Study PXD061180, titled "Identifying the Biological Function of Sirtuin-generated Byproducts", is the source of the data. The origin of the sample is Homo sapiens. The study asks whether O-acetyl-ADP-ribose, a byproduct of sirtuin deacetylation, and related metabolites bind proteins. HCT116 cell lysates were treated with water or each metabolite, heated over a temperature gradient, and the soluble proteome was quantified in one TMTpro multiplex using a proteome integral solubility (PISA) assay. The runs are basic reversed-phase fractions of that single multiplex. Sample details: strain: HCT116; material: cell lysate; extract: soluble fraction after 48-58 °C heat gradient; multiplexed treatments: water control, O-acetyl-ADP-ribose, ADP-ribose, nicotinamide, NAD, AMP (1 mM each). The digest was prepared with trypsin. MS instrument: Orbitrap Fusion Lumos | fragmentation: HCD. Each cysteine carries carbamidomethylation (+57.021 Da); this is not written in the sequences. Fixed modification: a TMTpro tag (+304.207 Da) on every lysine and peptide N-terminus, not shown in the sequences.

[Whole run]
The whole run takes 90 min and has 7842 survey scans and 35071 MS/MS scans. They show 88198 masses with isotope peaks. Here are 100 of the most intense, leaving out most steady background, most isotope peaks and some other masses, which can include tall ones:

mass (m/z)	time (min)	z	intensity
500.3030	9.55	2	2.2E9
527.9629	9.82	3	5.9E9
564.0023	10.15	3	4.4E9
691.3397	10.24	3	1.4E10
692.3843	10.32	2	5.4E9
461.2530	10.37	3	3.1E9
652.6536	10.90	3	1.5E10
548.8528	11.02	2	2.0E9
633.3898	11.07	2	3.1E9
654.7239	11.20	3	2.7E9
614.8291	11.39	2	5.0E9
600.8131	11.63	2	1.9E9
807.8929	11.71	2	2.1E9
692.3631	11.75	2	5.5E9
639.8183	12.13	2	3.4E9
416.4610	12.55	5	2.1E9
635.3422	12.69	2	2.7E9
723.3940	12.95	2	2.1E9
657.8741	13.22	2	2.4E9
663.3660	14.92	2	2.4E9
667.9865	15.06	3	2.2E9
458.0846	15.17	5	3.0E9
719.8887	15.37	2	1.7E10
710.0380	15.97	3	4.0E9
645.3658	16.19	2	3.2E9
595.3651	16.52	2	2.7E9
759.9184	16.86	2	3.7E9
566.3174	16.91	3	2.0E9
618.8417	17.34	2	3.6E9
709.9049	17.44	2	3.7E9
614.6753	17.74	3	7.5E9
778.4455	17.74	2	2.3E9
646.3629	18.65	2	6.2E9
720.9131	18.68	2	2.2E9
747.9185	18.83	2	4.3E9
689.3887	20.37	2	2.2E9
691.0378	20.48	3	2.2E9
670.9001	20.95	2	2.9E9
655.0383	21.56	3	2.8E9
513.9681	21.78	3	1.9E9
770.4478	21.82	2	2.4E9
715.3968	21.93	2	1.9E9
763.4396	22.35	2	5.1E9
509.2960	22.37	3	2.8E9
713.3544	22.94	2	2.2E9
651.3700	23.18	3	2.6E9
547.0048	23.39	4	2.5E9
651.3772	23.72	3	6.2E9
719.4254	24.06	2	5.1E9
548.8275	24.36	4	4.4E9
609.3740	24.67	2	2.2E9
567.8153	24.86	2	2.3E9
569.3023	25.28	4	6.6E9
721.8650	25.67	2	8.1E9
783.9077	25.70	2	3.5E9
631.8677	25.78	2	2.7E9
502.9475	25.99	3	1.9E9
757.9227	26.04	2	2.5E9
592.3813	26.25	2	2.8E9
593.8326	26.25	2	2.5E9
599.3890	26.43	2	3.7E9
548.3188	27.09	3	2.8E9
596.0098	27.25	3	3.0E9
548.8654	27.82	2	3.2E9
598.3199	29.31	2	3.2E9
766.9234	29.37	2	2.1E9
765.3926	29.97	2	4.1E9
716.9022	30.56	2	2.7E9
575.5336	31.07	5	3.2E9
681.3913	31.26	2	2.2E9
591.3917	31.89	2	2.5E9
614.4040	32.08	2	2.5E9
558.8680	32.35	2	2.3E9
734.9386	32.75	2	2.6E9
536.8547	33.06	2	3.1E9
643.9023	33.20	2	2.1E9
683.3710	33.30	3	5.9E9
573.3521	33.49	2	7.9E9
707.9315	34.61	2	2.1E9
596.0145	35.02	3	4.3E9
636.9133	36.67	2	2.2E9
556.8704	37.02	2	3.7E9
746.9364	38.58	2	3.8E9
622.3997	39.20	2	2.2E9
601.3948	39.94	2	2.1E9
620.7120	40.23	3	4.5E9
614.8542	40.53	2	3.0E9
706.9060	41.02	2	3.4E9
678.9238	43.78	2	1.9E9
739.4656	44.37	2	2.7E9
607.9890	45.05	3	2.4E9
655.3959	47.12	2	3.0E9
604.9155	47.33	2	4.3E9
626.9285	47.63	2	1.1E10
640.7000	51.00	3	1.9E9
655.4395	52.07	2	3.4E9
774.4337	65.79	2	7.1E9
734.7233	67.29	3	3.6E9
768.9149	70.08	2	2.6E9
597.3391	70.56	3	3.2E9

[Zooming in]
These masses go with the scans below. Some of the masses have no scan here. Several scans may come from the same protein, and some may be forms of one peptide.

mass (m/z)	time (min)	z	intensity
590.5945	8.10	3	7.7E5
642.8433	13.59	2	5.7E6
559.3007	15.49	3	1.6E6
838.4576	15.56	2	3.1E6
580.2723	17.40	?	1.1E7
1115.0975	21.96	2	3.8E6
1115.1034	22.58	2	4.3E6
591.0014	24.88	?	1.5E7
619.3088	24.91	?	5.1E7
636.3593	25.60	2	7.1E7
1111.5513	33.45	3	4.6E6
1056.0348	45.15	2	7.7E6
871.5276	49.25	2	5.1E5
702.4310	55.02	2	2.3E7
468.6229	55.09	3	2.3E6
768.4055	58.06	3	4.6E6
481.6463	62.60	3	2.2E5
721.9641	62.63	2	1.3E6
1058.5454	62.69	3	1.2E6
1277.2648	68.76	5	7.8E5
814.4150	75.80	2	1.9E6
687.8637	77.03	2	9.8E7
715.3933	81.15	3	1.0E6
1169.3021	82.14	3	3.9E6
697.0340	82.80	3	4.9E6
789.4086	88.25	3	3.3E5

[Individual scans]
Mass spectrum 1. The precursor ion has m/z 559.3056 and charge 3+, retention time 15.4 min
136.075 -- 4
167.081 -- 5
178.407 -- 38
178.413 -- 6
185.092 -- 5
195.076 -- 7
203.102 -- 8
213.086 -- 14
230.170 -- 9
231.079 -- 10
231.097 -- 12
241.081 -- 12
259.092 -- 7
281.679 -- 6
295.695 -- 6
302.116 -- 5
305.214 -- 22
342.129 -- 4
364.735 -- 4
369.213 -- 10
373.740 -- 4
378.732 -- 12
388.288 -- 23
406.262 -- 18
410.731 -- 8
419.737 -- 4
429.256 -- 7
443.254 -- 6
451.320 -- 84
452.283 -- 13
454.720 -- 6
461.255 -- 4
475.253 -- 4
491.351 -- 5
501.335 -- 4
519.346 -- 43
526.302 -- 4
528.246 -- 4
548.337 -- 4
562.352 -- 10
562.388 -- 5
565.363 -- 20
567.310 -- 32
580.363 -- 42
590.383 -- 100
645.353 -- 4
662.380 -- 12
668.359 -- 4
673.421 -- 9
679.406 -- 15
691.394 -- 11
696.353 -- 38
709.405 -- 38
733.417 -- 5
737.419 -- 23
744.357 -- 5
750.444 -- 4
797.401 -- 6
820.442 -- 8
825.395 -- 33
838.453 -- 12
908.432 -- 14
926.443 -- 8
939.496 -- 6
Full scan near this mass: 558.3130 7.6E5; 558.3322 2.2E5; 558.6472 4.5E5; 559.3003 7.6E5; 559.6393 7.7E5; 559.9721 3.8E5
Likeliest peptide: TLAM[Oxidation]TEEEK - high
What each peak is: internal TE-CO = 203.102; internal TE-H2O = 213.086; internal TE = 231.097; internal EE-H2O = 241.081; internal EE = 259.092; y2-H2O^2 = 281.679; whole tag = 305.214; b1 = 406.262; y1 = 451.320; a2 = 491.351; b2-H2O = 501.335; b2 = 519.346; y2-H2O = 562.352; a3 = 562.388; y2 = 580.363; b3 = 590.383; b4-CH4SO = 673.421; y3-H2O = 691.394; y3 = 709.405; b4 = 737.419; y4-H2O = 820.442; precursor^2 = 838.453; y5 = 939.496

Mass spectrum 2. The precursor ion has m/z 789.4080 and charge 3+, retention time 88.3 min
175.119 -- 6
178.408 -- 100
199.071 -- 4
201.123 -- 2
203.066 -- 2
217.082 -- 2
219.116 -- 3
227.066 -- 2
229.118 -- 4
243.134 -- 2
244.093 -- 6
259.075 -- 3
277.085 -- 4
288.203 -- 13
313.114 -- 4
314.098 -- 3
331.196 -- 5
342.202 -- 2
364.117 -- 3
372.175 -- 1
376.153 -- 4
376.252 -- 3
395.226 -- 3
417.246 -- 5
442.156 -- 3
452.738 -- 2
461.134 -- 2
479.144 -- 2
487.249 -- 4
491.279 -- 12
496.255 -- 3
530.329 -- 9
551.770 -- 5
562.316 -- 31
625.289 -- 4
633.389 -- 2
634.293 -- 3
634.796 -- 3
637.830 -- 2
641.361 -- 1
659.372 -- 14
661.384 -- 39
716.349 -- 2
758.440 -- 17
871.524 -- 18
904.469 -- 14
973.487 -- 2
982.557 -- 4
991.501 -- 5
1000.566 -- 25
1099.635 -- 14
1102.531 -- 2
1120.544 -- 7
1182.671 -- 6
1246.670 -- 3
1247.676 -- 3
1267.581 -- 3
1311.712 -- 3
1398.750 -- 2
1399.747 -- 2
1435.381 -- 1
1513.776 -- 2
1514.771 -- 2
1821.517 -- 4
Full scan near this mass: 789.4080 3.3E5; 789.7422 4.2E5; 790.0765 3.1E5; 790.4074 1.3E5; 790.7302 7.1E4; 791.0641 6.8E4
Likeliest peptide: ADAVQDSEM[Oxidation]VELVELEIR - high
What each peak is: y1 = 175.119; internal SE-H2O = 199.071; internal VE-CO = 201.123; internal DS = 203.066; internal SE = 217.082; internal VE = 229.118; internal EL = 243.134; internal QD = 244.093; internal EM[Oxidation]-H2O = 259.075; internal EM[Oxidation] = 277.085; y2 = 288.203; internal VEL = 342.202; internal SEM[Oxidation] = 364.117; internal ELE = 372.175; internal EM[Oxidation]V = 376.153; b1 = 376.252; y3 = 417.246; internal DSEM[Oxidation] = 479.144; b2 = 491.279; y4 = 530.329; b3 = 562.316; a4 = 633.389; y5-H2O = 641.361; y5 = 659.372; b4 = 661.384; y6 = 758.440; y7 = 871.524; b6 = 904.469; b7-H2O = 973.487; y8-H2O = 982.557; b7 = 991.501; y8 = 1000.566; y9 = 1099.635; b8-H2O = 1102.531; b8 = 1120.544; y10-CH4SO = 1182.671; y10 = 1246.670; y10+i = 1247.676; b9 = 1267.581; y11-CH4SO = 1311.712; y12-CH4SO = 1398.750; y12-CH4SO+i = 1399.747; y13-CH4SO = 1513.776; y13-CH4SO+i = 1514.771

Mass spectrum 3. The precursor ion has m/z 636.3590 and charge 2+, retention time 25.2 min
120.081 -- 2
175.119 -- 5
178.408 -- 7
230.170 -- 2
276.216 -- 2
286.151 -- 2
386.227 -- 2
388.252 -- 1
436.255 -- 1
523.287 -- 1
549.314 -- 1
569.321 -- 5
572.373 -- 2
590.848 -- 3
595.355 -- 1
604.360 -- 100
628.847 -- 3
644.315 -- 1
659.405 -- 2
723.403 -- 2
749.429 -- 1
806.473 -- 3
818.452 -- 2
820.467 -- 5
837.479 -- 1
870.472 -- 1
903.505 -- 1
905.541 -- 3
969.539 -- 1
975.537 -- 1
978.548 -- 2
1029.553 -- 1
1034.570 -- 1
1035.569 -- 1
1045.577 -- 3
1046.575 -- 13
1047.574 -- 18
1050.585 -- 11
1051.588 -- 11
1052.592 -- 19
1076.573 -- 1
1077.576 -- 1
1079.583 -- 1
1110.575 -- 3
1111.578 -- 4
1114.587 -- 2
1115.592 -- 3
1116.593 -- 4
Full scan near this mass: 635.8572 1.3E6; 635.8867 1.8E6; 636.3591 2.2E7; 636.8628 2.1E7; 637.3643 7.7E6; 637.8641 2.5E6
Likeliest peptide: M[Oxidation]ALSFVQR - fairly high
What each peak is: imm F = 120.081; y1 = 175.119; y2-NH3 = 286.151; b2 = 523.287; y4 = 549.314; b3-CH4SO = 572.373; precursor-CH4SO^2 = 604.360; b4-CH4SO = 659.405; b4 = 723.403; y6 = 749.429; b5-CH4SO = 806.473; y7 = 820.467; b5 = 870.472; b6-CH4SO = 905.541; b6 = 969.539; b7-H2O = 1079.583

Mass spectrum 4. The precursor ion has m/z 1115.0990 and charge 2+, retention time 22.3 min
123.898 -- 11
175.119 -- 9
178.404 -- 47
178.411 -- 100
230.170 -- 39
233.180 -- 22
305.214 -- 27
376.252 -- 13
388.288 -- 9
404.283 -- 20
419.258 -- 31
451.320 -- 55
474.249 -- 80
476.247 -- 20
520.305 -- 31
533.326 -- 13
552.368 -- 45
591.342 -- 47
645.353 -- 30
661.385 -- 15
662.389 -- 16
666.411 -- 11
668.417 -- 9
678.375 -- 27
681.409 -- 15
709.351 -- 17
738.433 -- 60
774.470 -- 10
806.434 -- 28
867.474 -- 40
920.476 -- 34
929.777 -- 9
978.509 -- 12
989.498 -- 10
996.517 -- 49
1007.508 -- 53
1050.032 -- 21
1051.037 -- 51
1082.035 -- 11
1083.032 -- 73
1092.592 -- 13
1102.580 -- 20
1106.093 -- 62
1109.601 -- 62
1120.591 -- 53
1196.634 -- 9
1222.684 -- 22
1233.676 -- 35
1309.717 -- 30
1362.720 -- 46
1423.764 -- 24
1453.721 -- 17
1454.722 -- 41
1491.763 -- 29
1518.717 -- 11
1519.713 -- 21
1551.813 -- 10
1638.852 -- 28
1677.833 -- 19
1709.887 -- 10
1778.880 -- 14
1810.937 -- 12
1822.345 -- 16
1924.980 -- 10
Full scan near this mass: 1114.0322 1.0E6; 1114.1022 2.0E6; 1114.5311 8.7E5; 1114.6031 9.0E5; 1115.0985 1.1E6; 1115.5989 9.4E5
Likeliest peptide: NTASQNSILEEGETK - high
What each peak is: whole tag = 305.214; b1 = 419.258; y1 = 451.320; b2 = 520.305; y2 = 552.368; b3 = 591.342; b4 = 678.375; y3 = 681.409; y4 = 738.433; b5 = 806.434; y5 = 867.474; b6 = 920.476; y6-H2O = 978.509; b7-H2O = 989.498; y6 = 996.517; b7 = 1007.508; a8 = 1092.592; b8-H2O = 1102.580; precursor-H2O^2 = 1106.093; y7 = 1109.601; b8 = 1120.591; y8 = 1222.684; b9 = 1233.676; y9 = 1309.717; b10 = 1362.720; y10 = 1423.764; b11 = 1491.763; y11 = 1551.813; y12 = 1638.852; b13 = 1677.833; y13 = 1709.887; b14 = 1778.880; y14 = 1810.937

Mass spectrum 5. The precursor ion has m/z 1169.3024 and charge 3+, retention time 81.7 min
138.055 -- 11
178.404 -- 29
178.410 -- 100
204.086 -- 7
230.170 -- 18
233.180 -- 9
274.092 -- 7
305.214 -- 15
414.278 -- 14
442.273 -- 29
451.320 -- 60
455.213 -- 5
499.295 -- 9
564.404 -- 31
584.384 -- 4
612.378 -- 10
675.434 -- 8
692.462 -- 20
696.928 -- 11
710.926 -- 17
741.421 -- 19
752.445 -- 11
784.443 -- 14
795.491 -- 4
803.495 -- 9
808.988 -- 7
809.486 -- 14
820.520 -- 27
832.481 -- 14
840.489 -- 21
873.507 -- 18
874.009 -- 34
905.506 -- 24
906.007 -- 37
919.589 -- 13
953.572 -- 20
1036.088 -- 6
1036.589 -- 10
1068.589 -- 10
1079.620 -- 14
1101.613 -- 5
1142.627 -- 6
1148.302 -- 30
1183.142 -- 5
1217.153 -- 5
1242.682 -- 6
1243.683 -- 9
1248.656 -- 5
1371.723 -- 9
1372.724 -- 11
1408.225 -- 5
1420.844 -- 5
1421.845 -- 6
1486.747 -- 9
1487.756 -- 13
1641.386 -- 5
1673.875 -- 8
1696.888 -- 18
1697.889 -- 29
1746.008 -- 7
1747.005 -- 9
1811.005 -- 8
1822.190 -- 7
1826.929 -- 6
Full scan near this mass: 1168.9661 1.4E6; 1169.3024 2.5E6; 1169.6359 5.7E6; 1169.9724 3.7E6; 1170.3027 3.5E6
Likeliest peptide: KGFEVIYM[Oxidation]SEPIDEYCVQQLK picked at isotope +1 - fairly high
What each peak is: whole tag = 305.214; y1 = 451.320; internal EPID = 455.213; y2 = 564.404; y3-NH3 = 675.434; y3 = 692.462; y4-NH3 = 803.495; y4 = 820.520; y5 = 919.589; y6 = 1079.620; y7 = 1242.682; y7+i = 1243.683; y8 = 1371.723; y8+i = 1372.724; y9 = 1486.747; y9+i = 1487.756; y11 = 1696.888; y11+i = 1697.889

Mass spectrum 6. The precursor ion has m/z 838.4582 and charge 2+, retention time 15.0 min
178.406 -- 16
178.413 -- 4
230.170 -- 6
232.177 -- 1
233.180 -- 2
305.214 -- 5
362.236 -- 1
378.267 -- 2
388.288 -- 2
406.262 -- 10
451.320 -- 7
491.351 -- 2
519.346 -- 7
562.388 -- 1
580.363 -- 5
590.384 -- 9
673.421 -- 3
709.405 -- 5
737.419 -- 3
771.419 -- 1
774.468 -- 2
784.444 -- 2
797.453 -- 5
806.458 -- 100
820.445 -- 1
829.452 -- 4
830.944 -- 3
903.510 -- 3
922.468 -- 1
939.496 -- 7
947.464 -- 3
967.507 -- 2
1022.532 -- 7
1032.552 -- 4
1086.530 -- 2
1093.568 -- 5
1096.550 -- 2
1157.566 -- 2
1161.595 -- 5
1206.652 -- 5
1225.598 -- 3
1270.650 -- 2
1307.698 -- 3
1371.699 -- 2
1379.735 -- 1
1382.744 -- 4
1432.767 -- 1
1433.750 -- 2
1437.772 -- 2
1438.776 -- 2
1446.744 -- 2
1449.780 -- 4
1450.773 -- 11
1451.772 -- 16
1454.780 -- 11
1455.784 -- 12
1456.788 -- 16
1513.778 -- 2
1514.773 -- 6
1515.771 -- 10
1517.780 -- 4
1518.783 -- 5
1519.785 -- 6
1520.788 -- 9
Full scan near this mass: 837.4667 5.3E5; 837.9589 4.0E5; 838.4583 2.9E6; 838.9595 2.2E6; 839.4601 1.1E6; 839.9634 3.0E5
The same neutral mass as scan 1, in a different charge state and at about the same time. Recurring here: that scan's b1, b2, b3, b4, y1, y2, y3 and y5.
Likeliest peptide: TLAM[Oxidation]TEEEK - high
What each peak is: whole tag = 305.214; a1 = 378.267; b1 = 406.262; y1 = 451.320; a2 = 491.351; b2 = 519.346; a3 = 562.388; y2 = 580.363; b3 = 590.384; b4-CH4SO = 673.421; y3 = 709.405; b4 = 737.419; b5-CH4SO = 774.468; precursor-CH4SO^2 = 806.458; precursor-H2O^2 = 829.452; b6-CH4SO = 903.510; y5-NH3 = 922.468; y5 = 939.496; b6 = 967.507; y6-CH4SO = 1022.532; b7-CH4SO = 1032.552; y6 = 1086.530; y7-CH4SO = 1093.568; b7 = 1096.550; y7 = 1157.566; b8-CH4SO = 1161.595; y8-CH4SO = 1206.652; b8 = 1225.598; y8 = 1270.650

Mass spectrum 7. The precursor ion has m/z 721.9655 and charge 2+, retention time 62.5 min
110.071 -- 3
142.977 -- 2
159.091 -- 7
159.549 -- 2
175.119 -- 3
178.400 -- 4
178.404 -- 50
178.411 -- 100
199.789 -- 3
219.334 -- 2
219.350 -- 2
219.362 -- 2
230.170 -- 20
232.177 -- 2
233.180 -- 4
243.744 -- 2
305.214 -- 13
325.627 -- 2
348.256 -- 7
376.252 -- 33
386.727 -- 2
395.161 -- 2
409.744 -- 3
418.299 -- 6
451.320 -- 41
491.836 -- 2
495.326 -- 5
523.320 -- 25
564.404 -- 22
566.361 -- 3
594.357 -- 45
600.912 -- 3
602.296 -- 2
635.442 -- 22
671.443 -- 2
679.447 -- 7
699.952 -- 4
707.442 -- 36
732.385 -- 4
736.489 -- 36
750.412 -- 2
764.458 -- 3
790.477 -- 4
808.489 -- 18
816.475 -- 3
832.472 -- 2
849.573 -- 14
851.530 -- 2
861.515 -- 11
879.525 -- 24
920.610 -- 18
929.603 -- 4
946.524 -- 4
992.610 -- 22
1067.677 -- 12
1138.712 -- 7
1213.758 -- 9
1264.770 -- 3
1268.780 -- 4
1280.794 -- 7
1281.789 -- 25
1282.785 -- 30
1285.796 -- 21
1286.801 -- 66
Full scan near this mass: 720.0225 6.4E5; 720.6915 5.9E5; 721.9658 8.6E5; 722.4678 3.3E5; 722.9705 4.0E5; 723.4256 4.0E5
Likeliest peptide: AFAITAIK - high
What each peak is: whole tag = 305.214; a1 = 348.256; b1 = 376.252; y1 = 451.320; a2 = 495.326; b2 = 523.320; y2 = 564.404; a3 = 566.361; b3 = 594.357; y3 = 635.442; a4 = 679.447; b4 = 707.442; y4 = 736.489; b5-H2O = 790.477; b5 = 808.489; y5 = 849.573; a6 = 851.530; b6-H2O = 861.515; b6 = 879.525; y6 = 920.610; b7 = 992.610; y7 = 1067.677

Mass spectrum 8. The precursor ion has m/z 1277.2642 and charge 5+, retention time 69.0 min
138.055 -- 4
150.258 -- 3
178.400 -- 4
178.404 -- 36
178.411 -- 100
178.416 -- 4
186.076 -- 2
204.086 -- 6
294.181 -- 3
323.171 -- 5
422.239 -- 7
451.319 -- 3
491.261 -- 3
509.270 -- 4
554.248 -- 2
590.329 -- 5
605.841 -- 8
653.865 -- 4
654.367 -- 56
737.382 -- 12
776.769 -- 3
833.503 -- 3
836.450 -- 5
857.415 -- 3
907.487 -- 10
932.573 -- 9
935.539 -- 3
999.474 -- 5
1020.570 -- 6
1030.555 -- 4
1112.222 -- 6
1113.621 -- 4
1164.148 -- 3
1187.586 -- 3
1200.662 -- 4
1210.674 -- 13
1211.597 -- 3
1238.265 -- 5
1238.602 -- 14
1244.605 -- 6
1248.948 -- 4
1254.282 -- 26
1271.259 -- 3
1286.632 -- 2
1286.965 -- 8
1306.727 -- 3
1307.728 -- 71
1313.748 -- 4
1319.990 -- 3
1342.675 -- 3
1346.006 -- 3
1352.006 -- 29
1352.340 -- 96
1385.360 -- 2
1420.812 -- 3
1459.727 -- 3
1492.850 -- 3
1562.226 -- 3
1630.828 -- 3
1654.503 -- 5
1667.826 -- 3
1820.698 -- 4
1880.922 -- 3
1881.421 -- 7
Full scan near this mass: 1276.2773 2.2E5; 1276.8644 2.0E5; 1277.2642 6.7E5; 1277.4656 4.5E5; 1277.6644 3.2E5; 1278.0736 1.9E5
Likeliest peptide: unknown

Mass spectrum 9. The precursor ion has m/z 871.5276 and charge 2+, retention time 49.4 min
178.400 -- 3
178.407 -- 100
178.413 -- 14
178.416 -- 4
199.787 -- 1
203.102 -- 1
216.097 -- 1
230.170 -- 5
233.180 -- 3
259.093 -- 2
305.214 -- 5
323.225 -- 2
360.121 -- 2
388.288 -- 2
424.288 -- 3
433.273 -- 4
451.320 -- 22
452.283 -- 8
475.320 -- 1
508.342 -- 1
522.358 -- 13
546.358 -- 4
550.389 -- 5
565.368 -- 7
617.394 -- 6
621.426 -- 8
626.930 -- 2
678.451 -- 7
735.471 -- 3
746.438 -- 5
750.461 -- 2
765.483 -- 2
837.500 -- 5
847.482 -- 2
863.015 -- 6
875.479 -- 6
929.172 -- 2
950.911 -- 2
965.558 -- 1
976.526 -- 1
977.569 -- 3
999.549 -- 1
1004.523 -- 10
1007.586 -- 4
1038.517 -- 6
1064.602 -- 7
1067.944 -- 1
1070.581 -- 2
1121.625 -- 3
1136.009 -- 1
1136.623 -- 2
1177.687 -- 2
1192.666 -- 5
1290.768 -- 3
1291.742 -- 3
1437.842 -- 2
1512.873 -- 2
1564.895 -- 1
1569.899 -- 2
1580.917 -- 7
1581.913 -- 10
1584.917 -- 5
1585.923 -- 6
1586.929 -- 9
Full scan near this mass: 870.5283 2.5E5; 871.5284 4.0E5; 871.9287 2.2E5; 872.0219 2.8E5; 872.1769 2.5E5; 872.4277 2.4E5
Likeliest peptide: FLLSNQNAVK - high
What each peak is: whole tag = 305.214; a1 = 424.288; y1 = 451.320; b1 = 452.283; y2 = 550.389; b2 = 565.368; y3 = 621.426; b3 = 678.451; y4 = 735.471; b4 = 765.483; precursor-NH3^2 = 863.015; y6 = 977.569; b6 = 1007.586; y7 = 1064.602; b7 = 1121.625; y8 = 1177.687; b8 = 1192.666; y9 = 1290.768; b9 = 1291.742

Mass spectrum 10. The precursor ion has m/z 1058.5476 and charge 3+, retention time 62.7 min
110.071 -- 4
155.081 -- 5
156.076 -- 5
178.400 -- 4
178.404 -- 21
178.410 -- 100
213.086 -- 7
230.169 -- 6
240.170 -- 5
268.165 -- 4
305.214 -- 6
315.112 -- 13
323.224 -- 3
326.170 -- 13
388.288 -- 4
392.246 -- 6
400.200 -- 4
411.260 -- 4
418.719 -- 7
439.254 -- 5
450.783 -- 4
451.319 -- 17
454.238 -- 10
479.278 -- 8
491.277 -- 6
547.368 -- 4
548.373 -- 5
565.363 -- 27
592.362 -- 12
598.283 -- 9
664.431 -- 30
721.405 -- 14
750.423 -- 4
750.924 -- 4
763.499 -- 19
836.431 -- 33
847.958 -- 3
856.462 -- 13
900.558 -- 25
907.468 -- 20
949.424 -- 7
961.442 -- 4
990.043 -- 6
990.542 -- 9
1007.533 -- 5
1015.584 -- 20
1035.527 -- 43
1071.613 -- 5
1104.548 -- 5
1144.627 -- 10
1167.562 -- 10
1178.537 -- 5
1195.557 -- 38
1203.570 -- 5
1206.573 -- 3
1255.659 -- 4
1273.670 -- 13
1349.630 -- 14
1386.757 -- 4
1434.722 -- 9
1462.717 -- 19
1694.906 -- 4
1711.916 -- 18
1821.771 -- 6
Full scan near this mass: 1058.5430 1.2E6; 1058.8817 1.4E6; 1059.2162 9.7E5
Likeliest peptide: SSIEDAQCPGLPDLIEEN[Deamidated]HVVNK - high
What each peak is: imm H = 110.071; internal PG = 155.081; internal PD = 213.086; internal PGL = 268.165; whole tag = 305.214; internal CPG = 315.112; internal LPD = 326.170; b1 = 392.246; internal LPDL = 439.254; y5^2 = 450.783; y1 = 451.319; b2 = 479.278; y2 = 565.363; b3 = 592.362; y3 = 664.431; b4 = 721.405; y10^2 = 750.423; y10^2+i = 750.924; y4 = 763.499; b5 = 836.431; y12^2 = 856.462; y5 = 900.558; b6 = 907.468; y15^2 = 990.043; y15^2+i = 990.542; a7 = 1007.533; y6 = 1015.584; b7 = 1035.527; y7 = 1144.627; a8 = 1167.562; b8-NH3 = 1178.537; b8 = 1195.557; y8-H2O = 1255.659; y8 = 1273.670; b10 = 1349.630; y9 = 1386.757; a11 = 1434.722; b11 = 1462.717; y12 = 1711.916

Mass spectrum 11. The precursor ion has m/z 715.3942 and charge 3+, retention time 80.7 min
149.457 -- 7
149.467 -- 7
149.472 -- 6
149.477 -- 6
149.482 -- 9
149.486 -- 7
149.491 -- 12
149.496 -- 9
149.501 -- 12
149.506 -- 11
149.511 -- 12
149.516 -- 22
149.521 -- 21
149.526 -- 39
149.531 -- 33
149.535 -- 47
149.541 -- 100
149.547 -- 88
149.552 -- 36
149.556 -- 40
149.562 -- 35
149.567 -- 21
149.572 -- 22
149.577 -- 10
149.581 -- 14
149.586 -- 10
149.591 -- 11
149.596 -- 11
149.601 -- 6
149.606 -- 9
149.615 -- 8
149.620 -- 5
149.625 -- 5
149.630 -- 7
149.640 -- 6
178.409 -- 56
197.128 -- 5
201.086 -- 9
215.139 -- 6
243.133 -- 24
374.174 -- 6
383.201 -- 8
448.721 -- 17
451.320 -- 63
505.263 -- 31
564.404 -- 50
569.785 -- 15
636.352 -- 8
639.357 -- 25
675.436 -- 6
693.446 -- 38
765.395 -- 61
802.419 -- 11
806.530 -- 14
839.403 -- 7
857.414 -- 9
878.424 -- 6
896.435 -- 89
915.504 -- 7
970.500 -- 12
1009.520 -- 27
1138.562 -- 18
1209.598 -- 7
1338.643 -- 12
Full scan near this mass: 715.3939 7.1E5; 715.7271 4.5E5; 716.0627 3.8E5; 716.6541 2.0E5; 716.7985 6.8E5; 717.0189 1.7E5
Likeliest peptide: TTEEMLEAELELK - high
What each peak is: internal EML = 374.174; y1 = 451.320; y2 = 564.404; b3 = 636.352; y3-H2O = 675.436; y3 = 693.446; b4 = 765.395; y4 = 806.530; b5-H2O = 878.424; b5 = 896.435; b6 = 1009.520; b7 = 1138.562; b8 = 1209.598; b9 = 1338.643

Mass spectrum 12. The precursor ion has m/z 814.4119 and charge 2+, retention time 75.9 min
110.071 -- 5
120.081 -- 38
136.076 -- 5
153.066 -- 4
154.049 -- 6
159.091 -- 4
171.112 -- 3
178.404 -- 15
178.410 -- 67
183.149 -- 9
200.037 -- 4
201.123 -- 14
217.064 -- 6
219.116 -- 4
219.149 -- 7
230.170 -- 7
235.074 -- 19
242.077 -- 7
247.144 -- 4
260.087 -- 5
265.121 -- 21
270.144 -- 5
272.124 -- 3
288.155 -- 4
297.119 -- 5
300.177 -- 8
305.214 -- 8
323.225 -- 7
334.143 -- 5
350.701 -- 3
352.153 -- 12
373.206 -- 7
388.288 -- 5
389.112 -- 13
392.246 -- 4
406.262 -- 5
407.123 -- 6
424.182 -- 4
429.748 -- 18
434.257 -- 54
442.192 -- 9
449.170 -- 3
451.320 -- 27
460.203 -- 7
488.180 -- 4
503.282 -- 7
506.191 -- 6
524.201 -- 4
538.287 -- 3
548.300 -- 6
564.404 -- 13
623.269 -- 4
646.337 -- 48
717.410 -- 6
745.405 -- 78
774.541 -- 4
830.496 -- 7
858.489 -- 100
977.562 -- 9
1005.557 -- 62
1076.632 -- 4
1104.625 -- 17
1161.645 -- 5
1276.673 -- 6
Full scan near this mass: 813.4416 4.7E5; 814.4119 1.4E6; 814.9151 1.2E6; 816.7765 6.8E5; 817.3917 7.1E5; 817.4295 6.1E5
Likeliest peptide: EPDVLFVGDSM[Oxidation]V - high
What each peak is: imm F = 120.081; y2-CH4SO = 201.123; internal SM[Oxidation]-H2O = 217.064; internal FV-CO = 219.149; internal SM[Oxidation] = 235.074; internal GDS-H2O = 242.077; internal FV = 247.144; internal GDS = 260.087; y2 = 265.121; internal VGD = 272.124; y3-CH4SO = 288.155; whole tag = 305.214; y3-H2O = 334.143; y3 = 352.153; a1 = 406.262; internal GDSM[Oxidation] = 407.123; b1 = 434.257; y4-H2O = 449.170; y5-CH4SO = 460.203; y5-H2O = 506.191; y5 = 524.201; y6 = 623.269; b3 = 646.337; a4 = 717.410; b4 = 745.405; a5 = 830.496; b5 = 858.489; a6 = 977.562; b6 = 1005.557; a7 = 1076.632; b7 = 1104.625; b8 = 1161.645; b9 = 1276.673

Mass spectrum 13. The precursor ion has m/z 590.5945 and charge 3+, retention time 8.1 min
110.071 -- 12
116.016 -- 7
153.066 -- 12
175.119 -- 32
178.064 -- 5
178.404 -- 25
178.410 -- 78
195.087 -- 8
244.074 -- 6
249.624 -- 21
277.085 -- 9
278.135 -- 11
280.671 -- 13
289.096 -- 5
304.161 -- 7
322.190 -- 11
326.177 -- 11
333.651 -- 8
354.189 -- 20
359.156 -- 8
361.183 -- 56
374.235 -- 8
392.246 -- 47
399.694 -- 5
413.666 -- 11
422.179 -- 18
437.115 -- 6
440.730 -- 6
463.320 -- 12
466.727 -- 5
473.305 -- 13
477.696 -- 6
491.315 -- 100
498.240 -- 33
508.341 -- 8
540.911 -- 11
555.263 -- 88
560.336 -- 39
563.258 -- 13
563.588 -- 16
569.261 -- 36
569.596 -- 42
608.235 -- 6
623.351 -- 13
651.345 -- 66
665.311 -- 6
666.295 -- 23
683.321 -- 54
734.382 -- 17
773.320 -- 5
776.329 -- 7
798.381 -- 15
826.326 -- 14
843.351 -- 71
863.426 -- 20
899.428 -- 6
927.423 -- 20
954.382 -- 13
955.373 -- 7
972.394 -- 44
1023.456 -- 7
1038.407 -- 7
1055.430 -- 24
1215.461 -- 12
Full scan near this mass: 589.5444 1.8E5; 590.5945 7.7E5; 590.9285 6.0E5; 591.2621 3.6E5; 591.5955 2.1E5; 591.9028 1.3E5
Likeliest peptide: SVCM[Oxidation]ECQGHGER - high
What each peak is: imm H = 110.071; y1 = 175.119; internal GH = 195.087; y4^2 = 249.624; internal M[Oxidation]E = 277.085; y5^2 = 278.135; internal CQ = 289.096; y2 = 304.161; y6-NH3^2 = 333.651; y3 = 361.183; b1 = 392.246; y7-NH3^2 = 413.666; y7^2 = 422.179; internal CM[Oxidation]E = 437.115; a2 = 463.320; b2-H2O = 473.305; y8-H2O^2 = 477.696; b2 = 491.315; y4 = 498.240; y5 = 555.263; precursor-CH4SO^3 = 569.261; precursor-CH4SO^3+i = 569.596; a3 = 623.351; b3 = 651.345; y6-H2O = 665.311; y6-NH3 = 666.295; y6 = 683.321; b4-CH4SO = 734.382; b4 = 798.381; y7-NH3 = 826.326; y7 = 843.351; b5-CH4SO = 863.426; a5 = 899.428; b5 = 927.423; y8-H2O = 954.382; y8-NH3 = 955.373; y8 = 972.394; b6-CH4SO = 1023.456; y9-CH4SO = 1055.430; y10-CH4SO = 1215.461

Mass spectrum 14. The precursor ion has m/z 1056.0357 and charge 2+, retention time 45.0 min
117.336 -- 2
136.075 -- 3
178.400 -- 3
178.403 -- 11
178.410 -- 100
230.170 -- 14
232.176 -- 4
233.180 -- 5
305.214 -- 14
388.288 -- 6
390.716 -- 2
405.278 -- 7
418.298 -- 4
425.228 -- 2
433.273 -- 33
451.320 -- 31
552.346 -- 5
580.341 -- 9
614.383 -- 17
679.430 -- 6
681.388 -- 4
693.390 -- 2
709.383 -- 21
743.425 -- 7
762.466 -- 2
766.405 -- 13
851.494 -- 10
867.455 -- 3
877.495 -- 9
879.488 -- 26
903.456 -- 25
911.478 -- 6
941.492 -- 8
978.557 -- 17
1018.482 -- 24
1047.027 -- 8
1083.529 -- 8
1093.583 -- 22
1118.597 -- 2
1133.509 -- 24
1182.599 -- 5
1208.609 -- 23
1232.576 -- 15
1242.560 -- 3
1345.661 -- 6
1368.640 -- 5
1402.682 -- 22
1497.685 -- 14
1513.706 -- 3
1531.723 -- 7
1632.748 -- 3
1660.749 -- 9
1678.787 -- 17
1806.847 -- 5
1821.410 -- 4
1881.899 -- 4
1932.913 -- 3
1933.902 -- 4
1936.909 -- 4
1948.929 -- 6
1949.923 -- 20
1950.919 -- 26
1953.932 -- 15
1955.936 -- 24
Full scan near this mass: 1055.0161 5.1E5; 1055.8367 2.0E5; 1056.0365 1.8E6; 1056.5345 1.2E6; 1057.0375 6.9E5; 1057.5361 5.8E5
Likeliest peptide: QFEGLVDDCEYK - high
What each peak is: imm Y = 136.075; whole tag = 305.214; a1 = 405.278; b1 = 433.273; y1 = 451.320; a2 = 552.346; b2 = 580.341; y2 = 614.383; a3 = 681.388; b3 = 709.383; y3 = 743.425; b4 = 766.405; a5 = 851.494; b5 = 879.488; y4 = 903.456; b6 = 978.557; y5 = 1018.482; precursor-H2O^2 = 1047.027; b7 = 1093.583; y6 = 1133.509; b8 = 1208.609; y7 = 1232.576; y8 = 1345.661; b9 = 1368.640; y9 = 1402.682; b10 = 1497.685; y10-H2O = 1513.706; y10 = 1531.723; a11 = 1632.748; b11 = 1660.749; y11 = 1678.787

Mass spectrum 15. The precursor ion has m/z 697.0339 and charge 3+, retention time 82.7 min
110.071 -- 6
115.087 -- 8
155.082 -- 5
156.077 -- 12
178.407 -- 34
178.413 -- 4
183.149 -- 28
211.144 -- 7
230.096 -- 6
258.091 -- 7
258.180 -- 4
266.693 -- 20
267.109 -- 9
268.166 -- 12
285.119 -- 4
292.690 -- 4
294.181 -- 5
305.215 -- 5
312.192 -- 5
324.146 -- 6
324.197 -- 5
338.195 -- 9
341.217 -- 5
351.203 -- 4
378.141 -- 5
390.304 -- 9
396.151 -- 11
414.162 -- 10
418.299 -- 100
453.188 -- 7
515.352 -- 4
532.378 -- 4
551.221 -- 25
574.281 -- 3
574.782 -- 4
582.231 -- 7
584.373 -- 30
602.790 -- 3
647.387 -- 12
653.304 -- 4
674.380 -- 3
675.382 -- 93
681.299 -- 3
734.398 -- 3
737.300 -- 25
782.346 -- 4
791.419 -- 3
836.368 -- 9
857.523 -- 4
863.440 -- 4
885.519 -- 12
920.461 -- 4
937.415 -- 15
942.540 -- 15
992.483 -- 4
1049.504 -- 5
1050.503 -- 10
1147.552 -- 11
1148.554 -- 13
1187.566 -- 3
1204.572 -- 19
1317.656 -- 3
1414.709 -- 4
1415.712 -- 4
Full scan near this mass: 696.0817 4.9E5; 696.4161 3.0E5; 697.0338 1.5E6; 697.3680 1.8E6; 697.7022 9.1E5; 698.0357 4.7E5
Likeliest peptide: LPCPLGPLTVWHEEH - high
What each peak is: imm H = 110.071; internal GP = 155.082; y1 = 156.077; internal PL-CO = 183.149; internal PL = 211.144; internal PC-CO = 230.096; internal PC = 258.091; y2-H2O = 267.109; internal PLG = 268.166; y2 = 285.119; internal PLT-H2O = 294.181; whole tag = 305.215; internal PLT = 312.192; internal WH = 324.146; a1 = 390.304; y3-H2O = 396.151; y3 = 414.162; b1 = 418.299; internal WHE = 453.188; b2 = 515.352; y4 = 551.221; y9^2 = 574.281; y9^2+i = 574.782; internal WHEE = 582.231; y10^2 = 602.790; a3 = 647.387; b3 = 675.382; internal PLTVWH = 734.398; y5 = 737.300; y6 = 836.368; a5 = 857.523; b5 = 885.519; y7 = 937.415; b6 = 942.540; y8 = 1050.503; y9 = 1147.552; y9+i = 1148.554; y10 = 1204.572; y11 = 1317.656; y12 = 1414.709; y12+i = 1415.712

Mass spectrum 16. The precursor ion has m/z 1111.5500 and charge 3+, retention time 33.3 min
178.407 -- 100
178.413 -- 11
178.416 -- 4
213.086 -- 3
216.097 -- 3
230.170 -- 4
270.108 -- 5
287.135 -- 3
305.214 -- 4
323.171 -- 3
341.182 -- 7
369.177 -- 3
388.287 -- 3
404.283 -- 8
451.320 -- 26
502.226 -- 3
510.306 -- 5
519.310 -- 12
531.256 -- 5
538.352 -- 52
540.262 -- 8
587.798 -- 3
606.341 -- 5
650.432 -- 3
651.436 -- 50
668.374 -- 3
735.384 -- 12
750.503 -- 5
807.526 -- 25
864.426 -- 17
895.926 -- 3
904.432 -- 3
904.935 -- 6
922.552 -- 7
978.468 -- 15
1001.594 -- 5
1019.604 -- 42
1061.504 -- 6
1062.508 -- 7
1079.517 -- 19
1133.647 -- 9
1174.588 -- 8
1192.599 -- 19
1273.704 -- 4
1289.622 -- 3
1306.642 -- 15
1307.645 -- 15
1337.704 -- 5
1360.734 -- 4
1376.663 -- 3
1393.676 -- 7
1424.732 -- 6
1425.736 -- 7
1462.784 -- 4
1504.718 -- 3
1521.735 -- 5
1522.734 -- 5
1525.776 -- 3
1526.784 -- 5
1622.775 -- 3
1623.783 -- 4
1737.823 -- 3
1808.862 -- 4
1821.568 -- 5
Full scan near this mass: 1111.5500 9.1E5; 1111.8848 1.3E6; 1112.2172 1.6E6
Likeliest peptide: VDSEENTLNSQTNATSGM[Oxidation]NPDGVLSK - high
What each peak is: internal PD = 213.086; internal NT = 216.097; internal PDG = 270.108; internal TNA = 287.135; whole tag = 305.214; internal PDGV = 369.177; b1 = 404.283; y1 = 451.320; y7^2 = 510.306; b2 = 519.310; y2 = 538.352; b3 = 606.341; y3 = 651.436; b4 = 735.384; y4 = 750.503; y5 = 807.526; b5 = 864.426; y6 = 922.552; b6 = 978.468; y7-H2O = 1001.594; y7 = 1019.604; b7-H2O = 1061.504; b7-H2O+i = 1062.508; b7 = 1079.517; y8 = 1133.647; b8-H2O = 1174.588; b8 = 1192.599; y10-CH4SO = 1273.704; b9-NH3 = 1289.622; b9 = 1306.642; b9+i = 1307.645; y10 = 1337.704; y11-CH4SO = 1360.734; b10 = 1393.676; y11 = 1424.732; y11+i = 1425.736; b11-NH3 = 1504.718; b11 = 1521.735; b11+i = 1522.734; y12 = 1525.776; y12+i = 1526.784; b12 = 1622.775; b12+i = 1623.783

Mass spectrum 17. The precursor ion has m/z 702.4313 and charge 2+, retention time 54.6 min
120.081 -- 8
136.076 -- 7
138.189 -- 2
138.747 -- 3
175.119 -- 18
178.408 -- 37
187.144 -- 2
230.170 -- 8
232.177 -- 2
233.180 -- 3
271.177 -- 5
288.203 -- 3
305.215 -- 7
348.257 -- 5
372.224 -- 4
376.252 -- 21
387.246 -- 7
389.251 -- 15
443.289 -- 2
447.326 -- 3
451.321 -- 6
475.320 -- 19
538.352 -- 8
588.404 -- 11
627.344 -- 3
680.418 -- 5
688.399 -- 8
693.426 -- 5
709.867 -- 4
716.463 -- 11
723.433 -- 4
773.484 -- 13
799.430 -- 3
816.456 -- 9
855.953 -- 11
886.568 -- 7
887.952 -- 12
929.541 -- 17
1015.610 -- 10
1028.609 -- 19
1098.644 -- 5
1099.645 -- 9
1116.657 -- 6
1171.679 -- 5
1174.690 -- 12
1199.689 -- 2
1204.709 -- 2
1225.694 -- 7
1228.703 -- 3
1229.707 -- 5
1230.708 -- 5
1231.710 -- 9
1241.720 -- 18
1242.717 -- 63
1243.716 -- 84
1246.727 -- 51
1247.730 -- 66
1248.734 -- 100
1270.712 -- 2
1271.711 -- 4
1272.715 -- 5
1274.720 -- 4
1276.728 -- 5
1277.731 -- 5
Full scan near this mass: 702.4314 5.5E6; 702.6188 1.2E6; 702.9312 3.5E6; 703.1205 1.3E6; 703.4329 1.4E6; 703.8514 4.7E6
Likeliest peptide: AVIQGLETLR - high
What each peak is: y1 = 175.119; y2-NH3 = 271.177; y2 = 288.203; whole tag = 305.215; a1 = 348.257; y3-NH3 = 372.224; b1 = 376.252; y3 = 389.251; a2 = 447.326; b2 = 475.320; b3 = 588.404; y6 = 688.399; precursor-H2O^2 = 693.426; b4 = 716.463; b5 = 773.484; y7-NH3 = 799.430; y7 = 816.456; b6 = 886.568; y8 = 929.541; b7 = 1015.610; y9 = 1028.609; b8-H2O = 1098.644; b8 = 1116.657

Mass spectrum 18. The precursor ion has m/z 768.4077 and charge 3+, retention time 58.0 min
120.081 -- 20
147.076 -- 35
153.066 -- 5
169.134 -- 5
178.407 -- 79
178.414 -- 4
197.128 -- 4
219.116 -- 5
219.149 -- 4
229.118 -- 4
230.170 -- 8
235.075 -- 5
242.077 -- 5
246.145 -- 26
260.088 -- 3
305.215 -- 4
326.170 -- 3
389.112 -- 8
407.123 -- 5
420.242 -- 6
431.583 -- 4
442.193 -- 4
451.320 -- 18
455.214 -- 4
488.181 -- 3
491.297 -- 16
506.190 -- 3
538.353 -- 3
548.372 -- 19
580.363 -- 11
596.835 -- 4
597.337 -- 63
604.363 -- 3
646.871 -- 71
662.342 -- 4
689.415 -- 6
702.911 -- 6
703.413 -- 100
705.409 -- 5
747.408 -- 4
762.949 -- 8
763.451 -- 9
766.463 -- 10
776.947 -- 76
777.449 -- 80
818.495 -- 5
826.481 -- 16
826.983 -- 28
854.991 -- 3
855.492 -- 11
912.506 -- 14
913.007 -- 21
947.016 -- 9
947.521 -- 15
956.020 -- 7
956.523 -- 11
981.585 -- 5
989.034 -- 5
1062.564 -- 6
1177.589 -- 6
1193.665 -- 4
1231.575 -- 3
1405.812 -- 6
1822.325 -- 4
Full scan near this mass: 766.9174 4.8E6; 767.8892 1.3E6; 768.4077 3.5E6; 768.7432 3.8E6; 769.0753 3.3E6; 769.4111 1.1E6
Likeliest peptide: DKEPDVLFVGDSM[Oxidation]VQ - high
What each peak is: imm F = 120.081; y1 = 147.076; y2-NH3 = 229.118; internal SM[Oxidation] = 235.075; internal GDS-H2O = 242.077; y2 = 246.145; internal GDS = 260.088; whole tag = 305.215; internal GDSM[Oxidation] = 407.123; b1 = 420.242; b3^2 = 491.297; b5^2 = 597.337; b6^2 = 646.871; b7^2 = 703.413; b8^2 = 776.947; b8^2+i = 777.449; b9^2 = 826.481; b9^2+i = 826.983; b10^2 = 854.991; b11^2 = 912.506; b11^2+i = 913.007; b12-H2O^2 = 947.016; b12-H2O^2+i = 947.521; b12^2 = 956.020; b12^2+i = 956.523; b3 = 981.585; b5 = 1193.665; b7 = 1405.812

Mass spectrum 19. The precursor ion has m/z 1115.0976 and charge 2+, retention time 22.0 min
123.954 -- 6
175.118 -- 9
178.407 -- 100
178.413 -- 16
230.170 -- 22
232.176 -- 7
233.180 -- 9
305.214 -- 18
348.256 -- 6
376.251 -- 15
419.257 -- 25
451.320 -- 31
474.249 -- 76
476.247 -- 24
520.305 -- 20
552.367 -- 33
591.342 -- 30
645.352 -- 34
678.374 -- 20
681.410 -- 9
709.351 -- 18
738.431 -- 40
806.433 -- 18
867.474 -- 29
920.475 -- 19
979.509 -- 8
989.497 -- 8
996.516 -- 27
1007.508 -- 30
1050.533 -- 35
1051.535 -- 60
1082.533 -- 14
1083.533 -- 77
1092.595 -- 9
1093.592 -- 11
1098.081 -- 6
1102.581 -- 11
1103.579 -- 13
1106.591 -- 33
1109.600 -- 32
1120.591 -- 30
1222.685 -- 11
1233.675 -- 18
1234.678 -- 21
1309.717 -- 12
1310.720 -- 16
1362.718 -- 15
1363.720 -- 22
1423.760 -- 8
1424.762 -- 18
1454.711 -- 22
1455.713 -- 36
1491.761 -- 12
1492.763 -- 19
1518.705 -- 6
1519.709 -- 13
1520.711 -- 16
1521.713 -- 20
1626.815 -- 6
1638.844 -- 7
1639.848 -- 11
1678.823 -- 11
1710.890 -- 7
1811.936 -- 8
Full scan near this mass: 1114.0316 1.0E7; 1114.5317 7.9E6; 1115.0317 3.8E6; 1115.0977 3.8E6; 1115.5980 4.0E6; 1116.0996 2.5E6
Same precursor as scan 4 and at about the same time. Recurring here: scan 4's y4, y5, y6, y7, y8, y9, y10 and y12.
Likeliest peptide: NTASQNSILEEGETK - high
What each peak is: whole tag = 305.214; b1 = 419.257; y1 = 451.320; b2 = 520.305; y2 = 552.367; b3 = 591.342; b4 = 678.374; y3 = 681.410; y4 = 738.431; b5 = 806.433; y5 = 867.474; b6 = 920.475; a7 = 979.509; b7-H2O = 989.497; y6 = 996.516; b7 = 1007.508; a8 = 1092.595; a8+i = 1093.592; b8-H2O = 1102.581; b8-H2O+i = 1103.579; precursor-NH3^2 = 1106.591; y7 = 1109.600; b8 = 1120.591; y8 = 1222.685; b9 = 1233.675; b9+i = 1234.678; y9 = 1309.717; y9+i = 1310.720; b10 = 1362.718; b10+i = 1363.720; y10 = 1423.760; b11 = 1491.761; b11+i = 1492.763; y12 = 1638.844; y12+i = 1639.848

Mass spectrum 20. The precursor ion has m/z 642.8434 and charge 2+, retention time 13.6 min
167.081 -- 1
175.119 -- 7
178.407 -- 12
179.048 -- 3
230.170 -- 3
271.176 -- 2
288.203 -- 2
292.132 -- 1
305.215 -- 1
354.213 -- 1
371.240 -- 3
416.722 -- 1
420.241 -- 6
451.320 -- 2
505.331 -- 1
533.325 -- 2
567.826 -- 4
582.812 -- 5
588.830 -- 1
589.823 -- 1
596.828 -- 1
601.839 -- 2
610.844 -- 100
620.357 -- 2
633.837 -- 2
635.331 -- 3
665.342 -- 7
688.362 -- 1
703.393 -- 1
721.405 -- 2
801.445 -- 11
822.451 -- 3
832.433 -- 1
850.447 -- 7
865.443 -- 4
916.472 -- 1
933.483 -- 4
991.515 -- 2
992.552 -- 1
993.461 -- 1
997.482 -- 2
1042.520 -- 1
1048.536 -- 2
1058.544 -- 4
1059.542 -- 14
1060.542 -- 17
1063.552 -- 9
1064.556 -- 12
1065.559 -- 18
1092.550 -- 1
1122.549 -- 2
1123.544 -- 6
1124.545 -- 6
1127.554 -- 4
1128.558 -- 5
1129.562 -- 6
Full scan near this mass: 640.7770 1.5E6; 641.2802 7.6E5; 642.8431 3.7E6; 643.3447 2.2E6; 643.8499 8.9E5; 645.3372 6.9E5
Likeliest peptide: DISTEM[Oxidation]IR - fairly high
What each peak is: y1 = 175.119; y2-NH3 = 271.176; y2 = 288.203; whole tag = 305.215; y3-CH4SO = 371.240; b1 = 420.241; a2 = 505.331; b2 = 533.325; precursor-CH4SO^2 = 610.844; b3 = 620.357; precursor-H2O^2 = 633.837; y6-CH4SO = 688.362; b4-H2O = 703.393; b4 = 721.405; y7-CH4SO = 801.445; a5 = 822.451; b5-H2O = 832.433; b5 = 850.447; y7 = 865.443; b6-CH4SO = 933.483; b6 = 997.482; b7-H2O = 1092.550

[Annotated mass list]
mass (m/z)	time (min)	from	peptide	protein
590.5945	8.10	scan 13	SVCM[Oxidation]ECQGHGER	DNAJA1
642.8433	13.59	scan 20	DISTEM[Oxidation]IR	DLGAP5
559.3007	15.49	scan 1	TLAM[Oxidation]TEEEK	TUFM
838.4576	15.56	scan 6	TLAM[Oxidation]TEEEK	TUFM
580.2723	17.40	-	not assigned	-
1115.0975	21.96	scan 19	NTASQNSILEEGETK	DLGAP5
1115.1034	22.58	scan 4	NTASQNSILEEGETK	DLGAP5
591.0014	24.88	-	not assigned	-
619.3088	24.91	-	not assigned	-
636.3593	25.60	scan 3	M[Oxidation]ALSFVQR	GPS1
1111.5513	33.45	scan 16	VDSEENTLNSQTNATSGM[Oxidation]NPDGVLSK	DLGAP5
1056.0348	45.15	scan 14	QFEGLVDDCEYK	DLGAP5
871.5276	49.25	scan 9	FLLSNQNAVK	DLGAP5
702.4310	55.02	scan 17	AVIQGLETLR	KLC2
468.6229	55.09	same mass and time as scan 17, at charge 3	AVIQGLETLR	KLC2
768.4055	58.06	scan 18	DKEPDVLFVGDSM[Oxidation]VQ	PAFAH1B2
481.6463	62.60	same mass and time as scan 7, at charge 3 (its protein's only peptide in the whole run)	AFAITAIK	RPS18 (rests on one peptide)
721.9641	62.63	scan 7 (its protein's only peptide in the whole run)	AFAITAIK	RPS18 (rests on one peptide)
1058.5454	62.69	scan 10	SSIEDAQCPGLPDLIEEN[Deamidated]HVVNK	DLGAP5
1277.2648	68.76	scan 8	not assigned	-
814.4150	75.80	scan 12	EPDVLFVGDSM[Oxidation]V	PAFAH1B2
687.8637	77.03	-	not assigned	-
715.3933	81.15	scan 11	TTEEMLEAELELK	EIF4G3
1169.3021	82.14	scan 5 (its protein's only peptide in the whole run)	KGFEVIYM[Oxidation]SEPIDEYCVQQLK picked at isotope +1	HSP90AB4P (rests on one peptide)
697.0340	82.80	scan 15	LPCPLGPLTVWHEEH	DLGAP5
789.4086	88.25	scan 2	ADAVQDSEM[Oxidation]VELVELEIR	TUFM

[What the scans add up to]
- Scans 1, 2 and 6: 2 peptides of Elongation factor Tu, mitochondrial (TUFM, P49411). These scans cover residues 186-203 and 442-450 of its 455 residues.
- Scans 4, 9, 10, 14, 15, 16, 19 and 20: 7 peptides of Disks large-associated protein 5 (DLGAP5, Q15398). These scans cover residues 13-20, 130-139, 264-289, 379-393, 484-495, 689-711 and 771-785 of its 846 residues.
- Scans 12 and 18: 2 peptides of Platelet-activating factor acetylhydrolase IB subunit alpha2 (PAFAH1B2, P68402). These scans cover residues 37-51 of its 229 residues.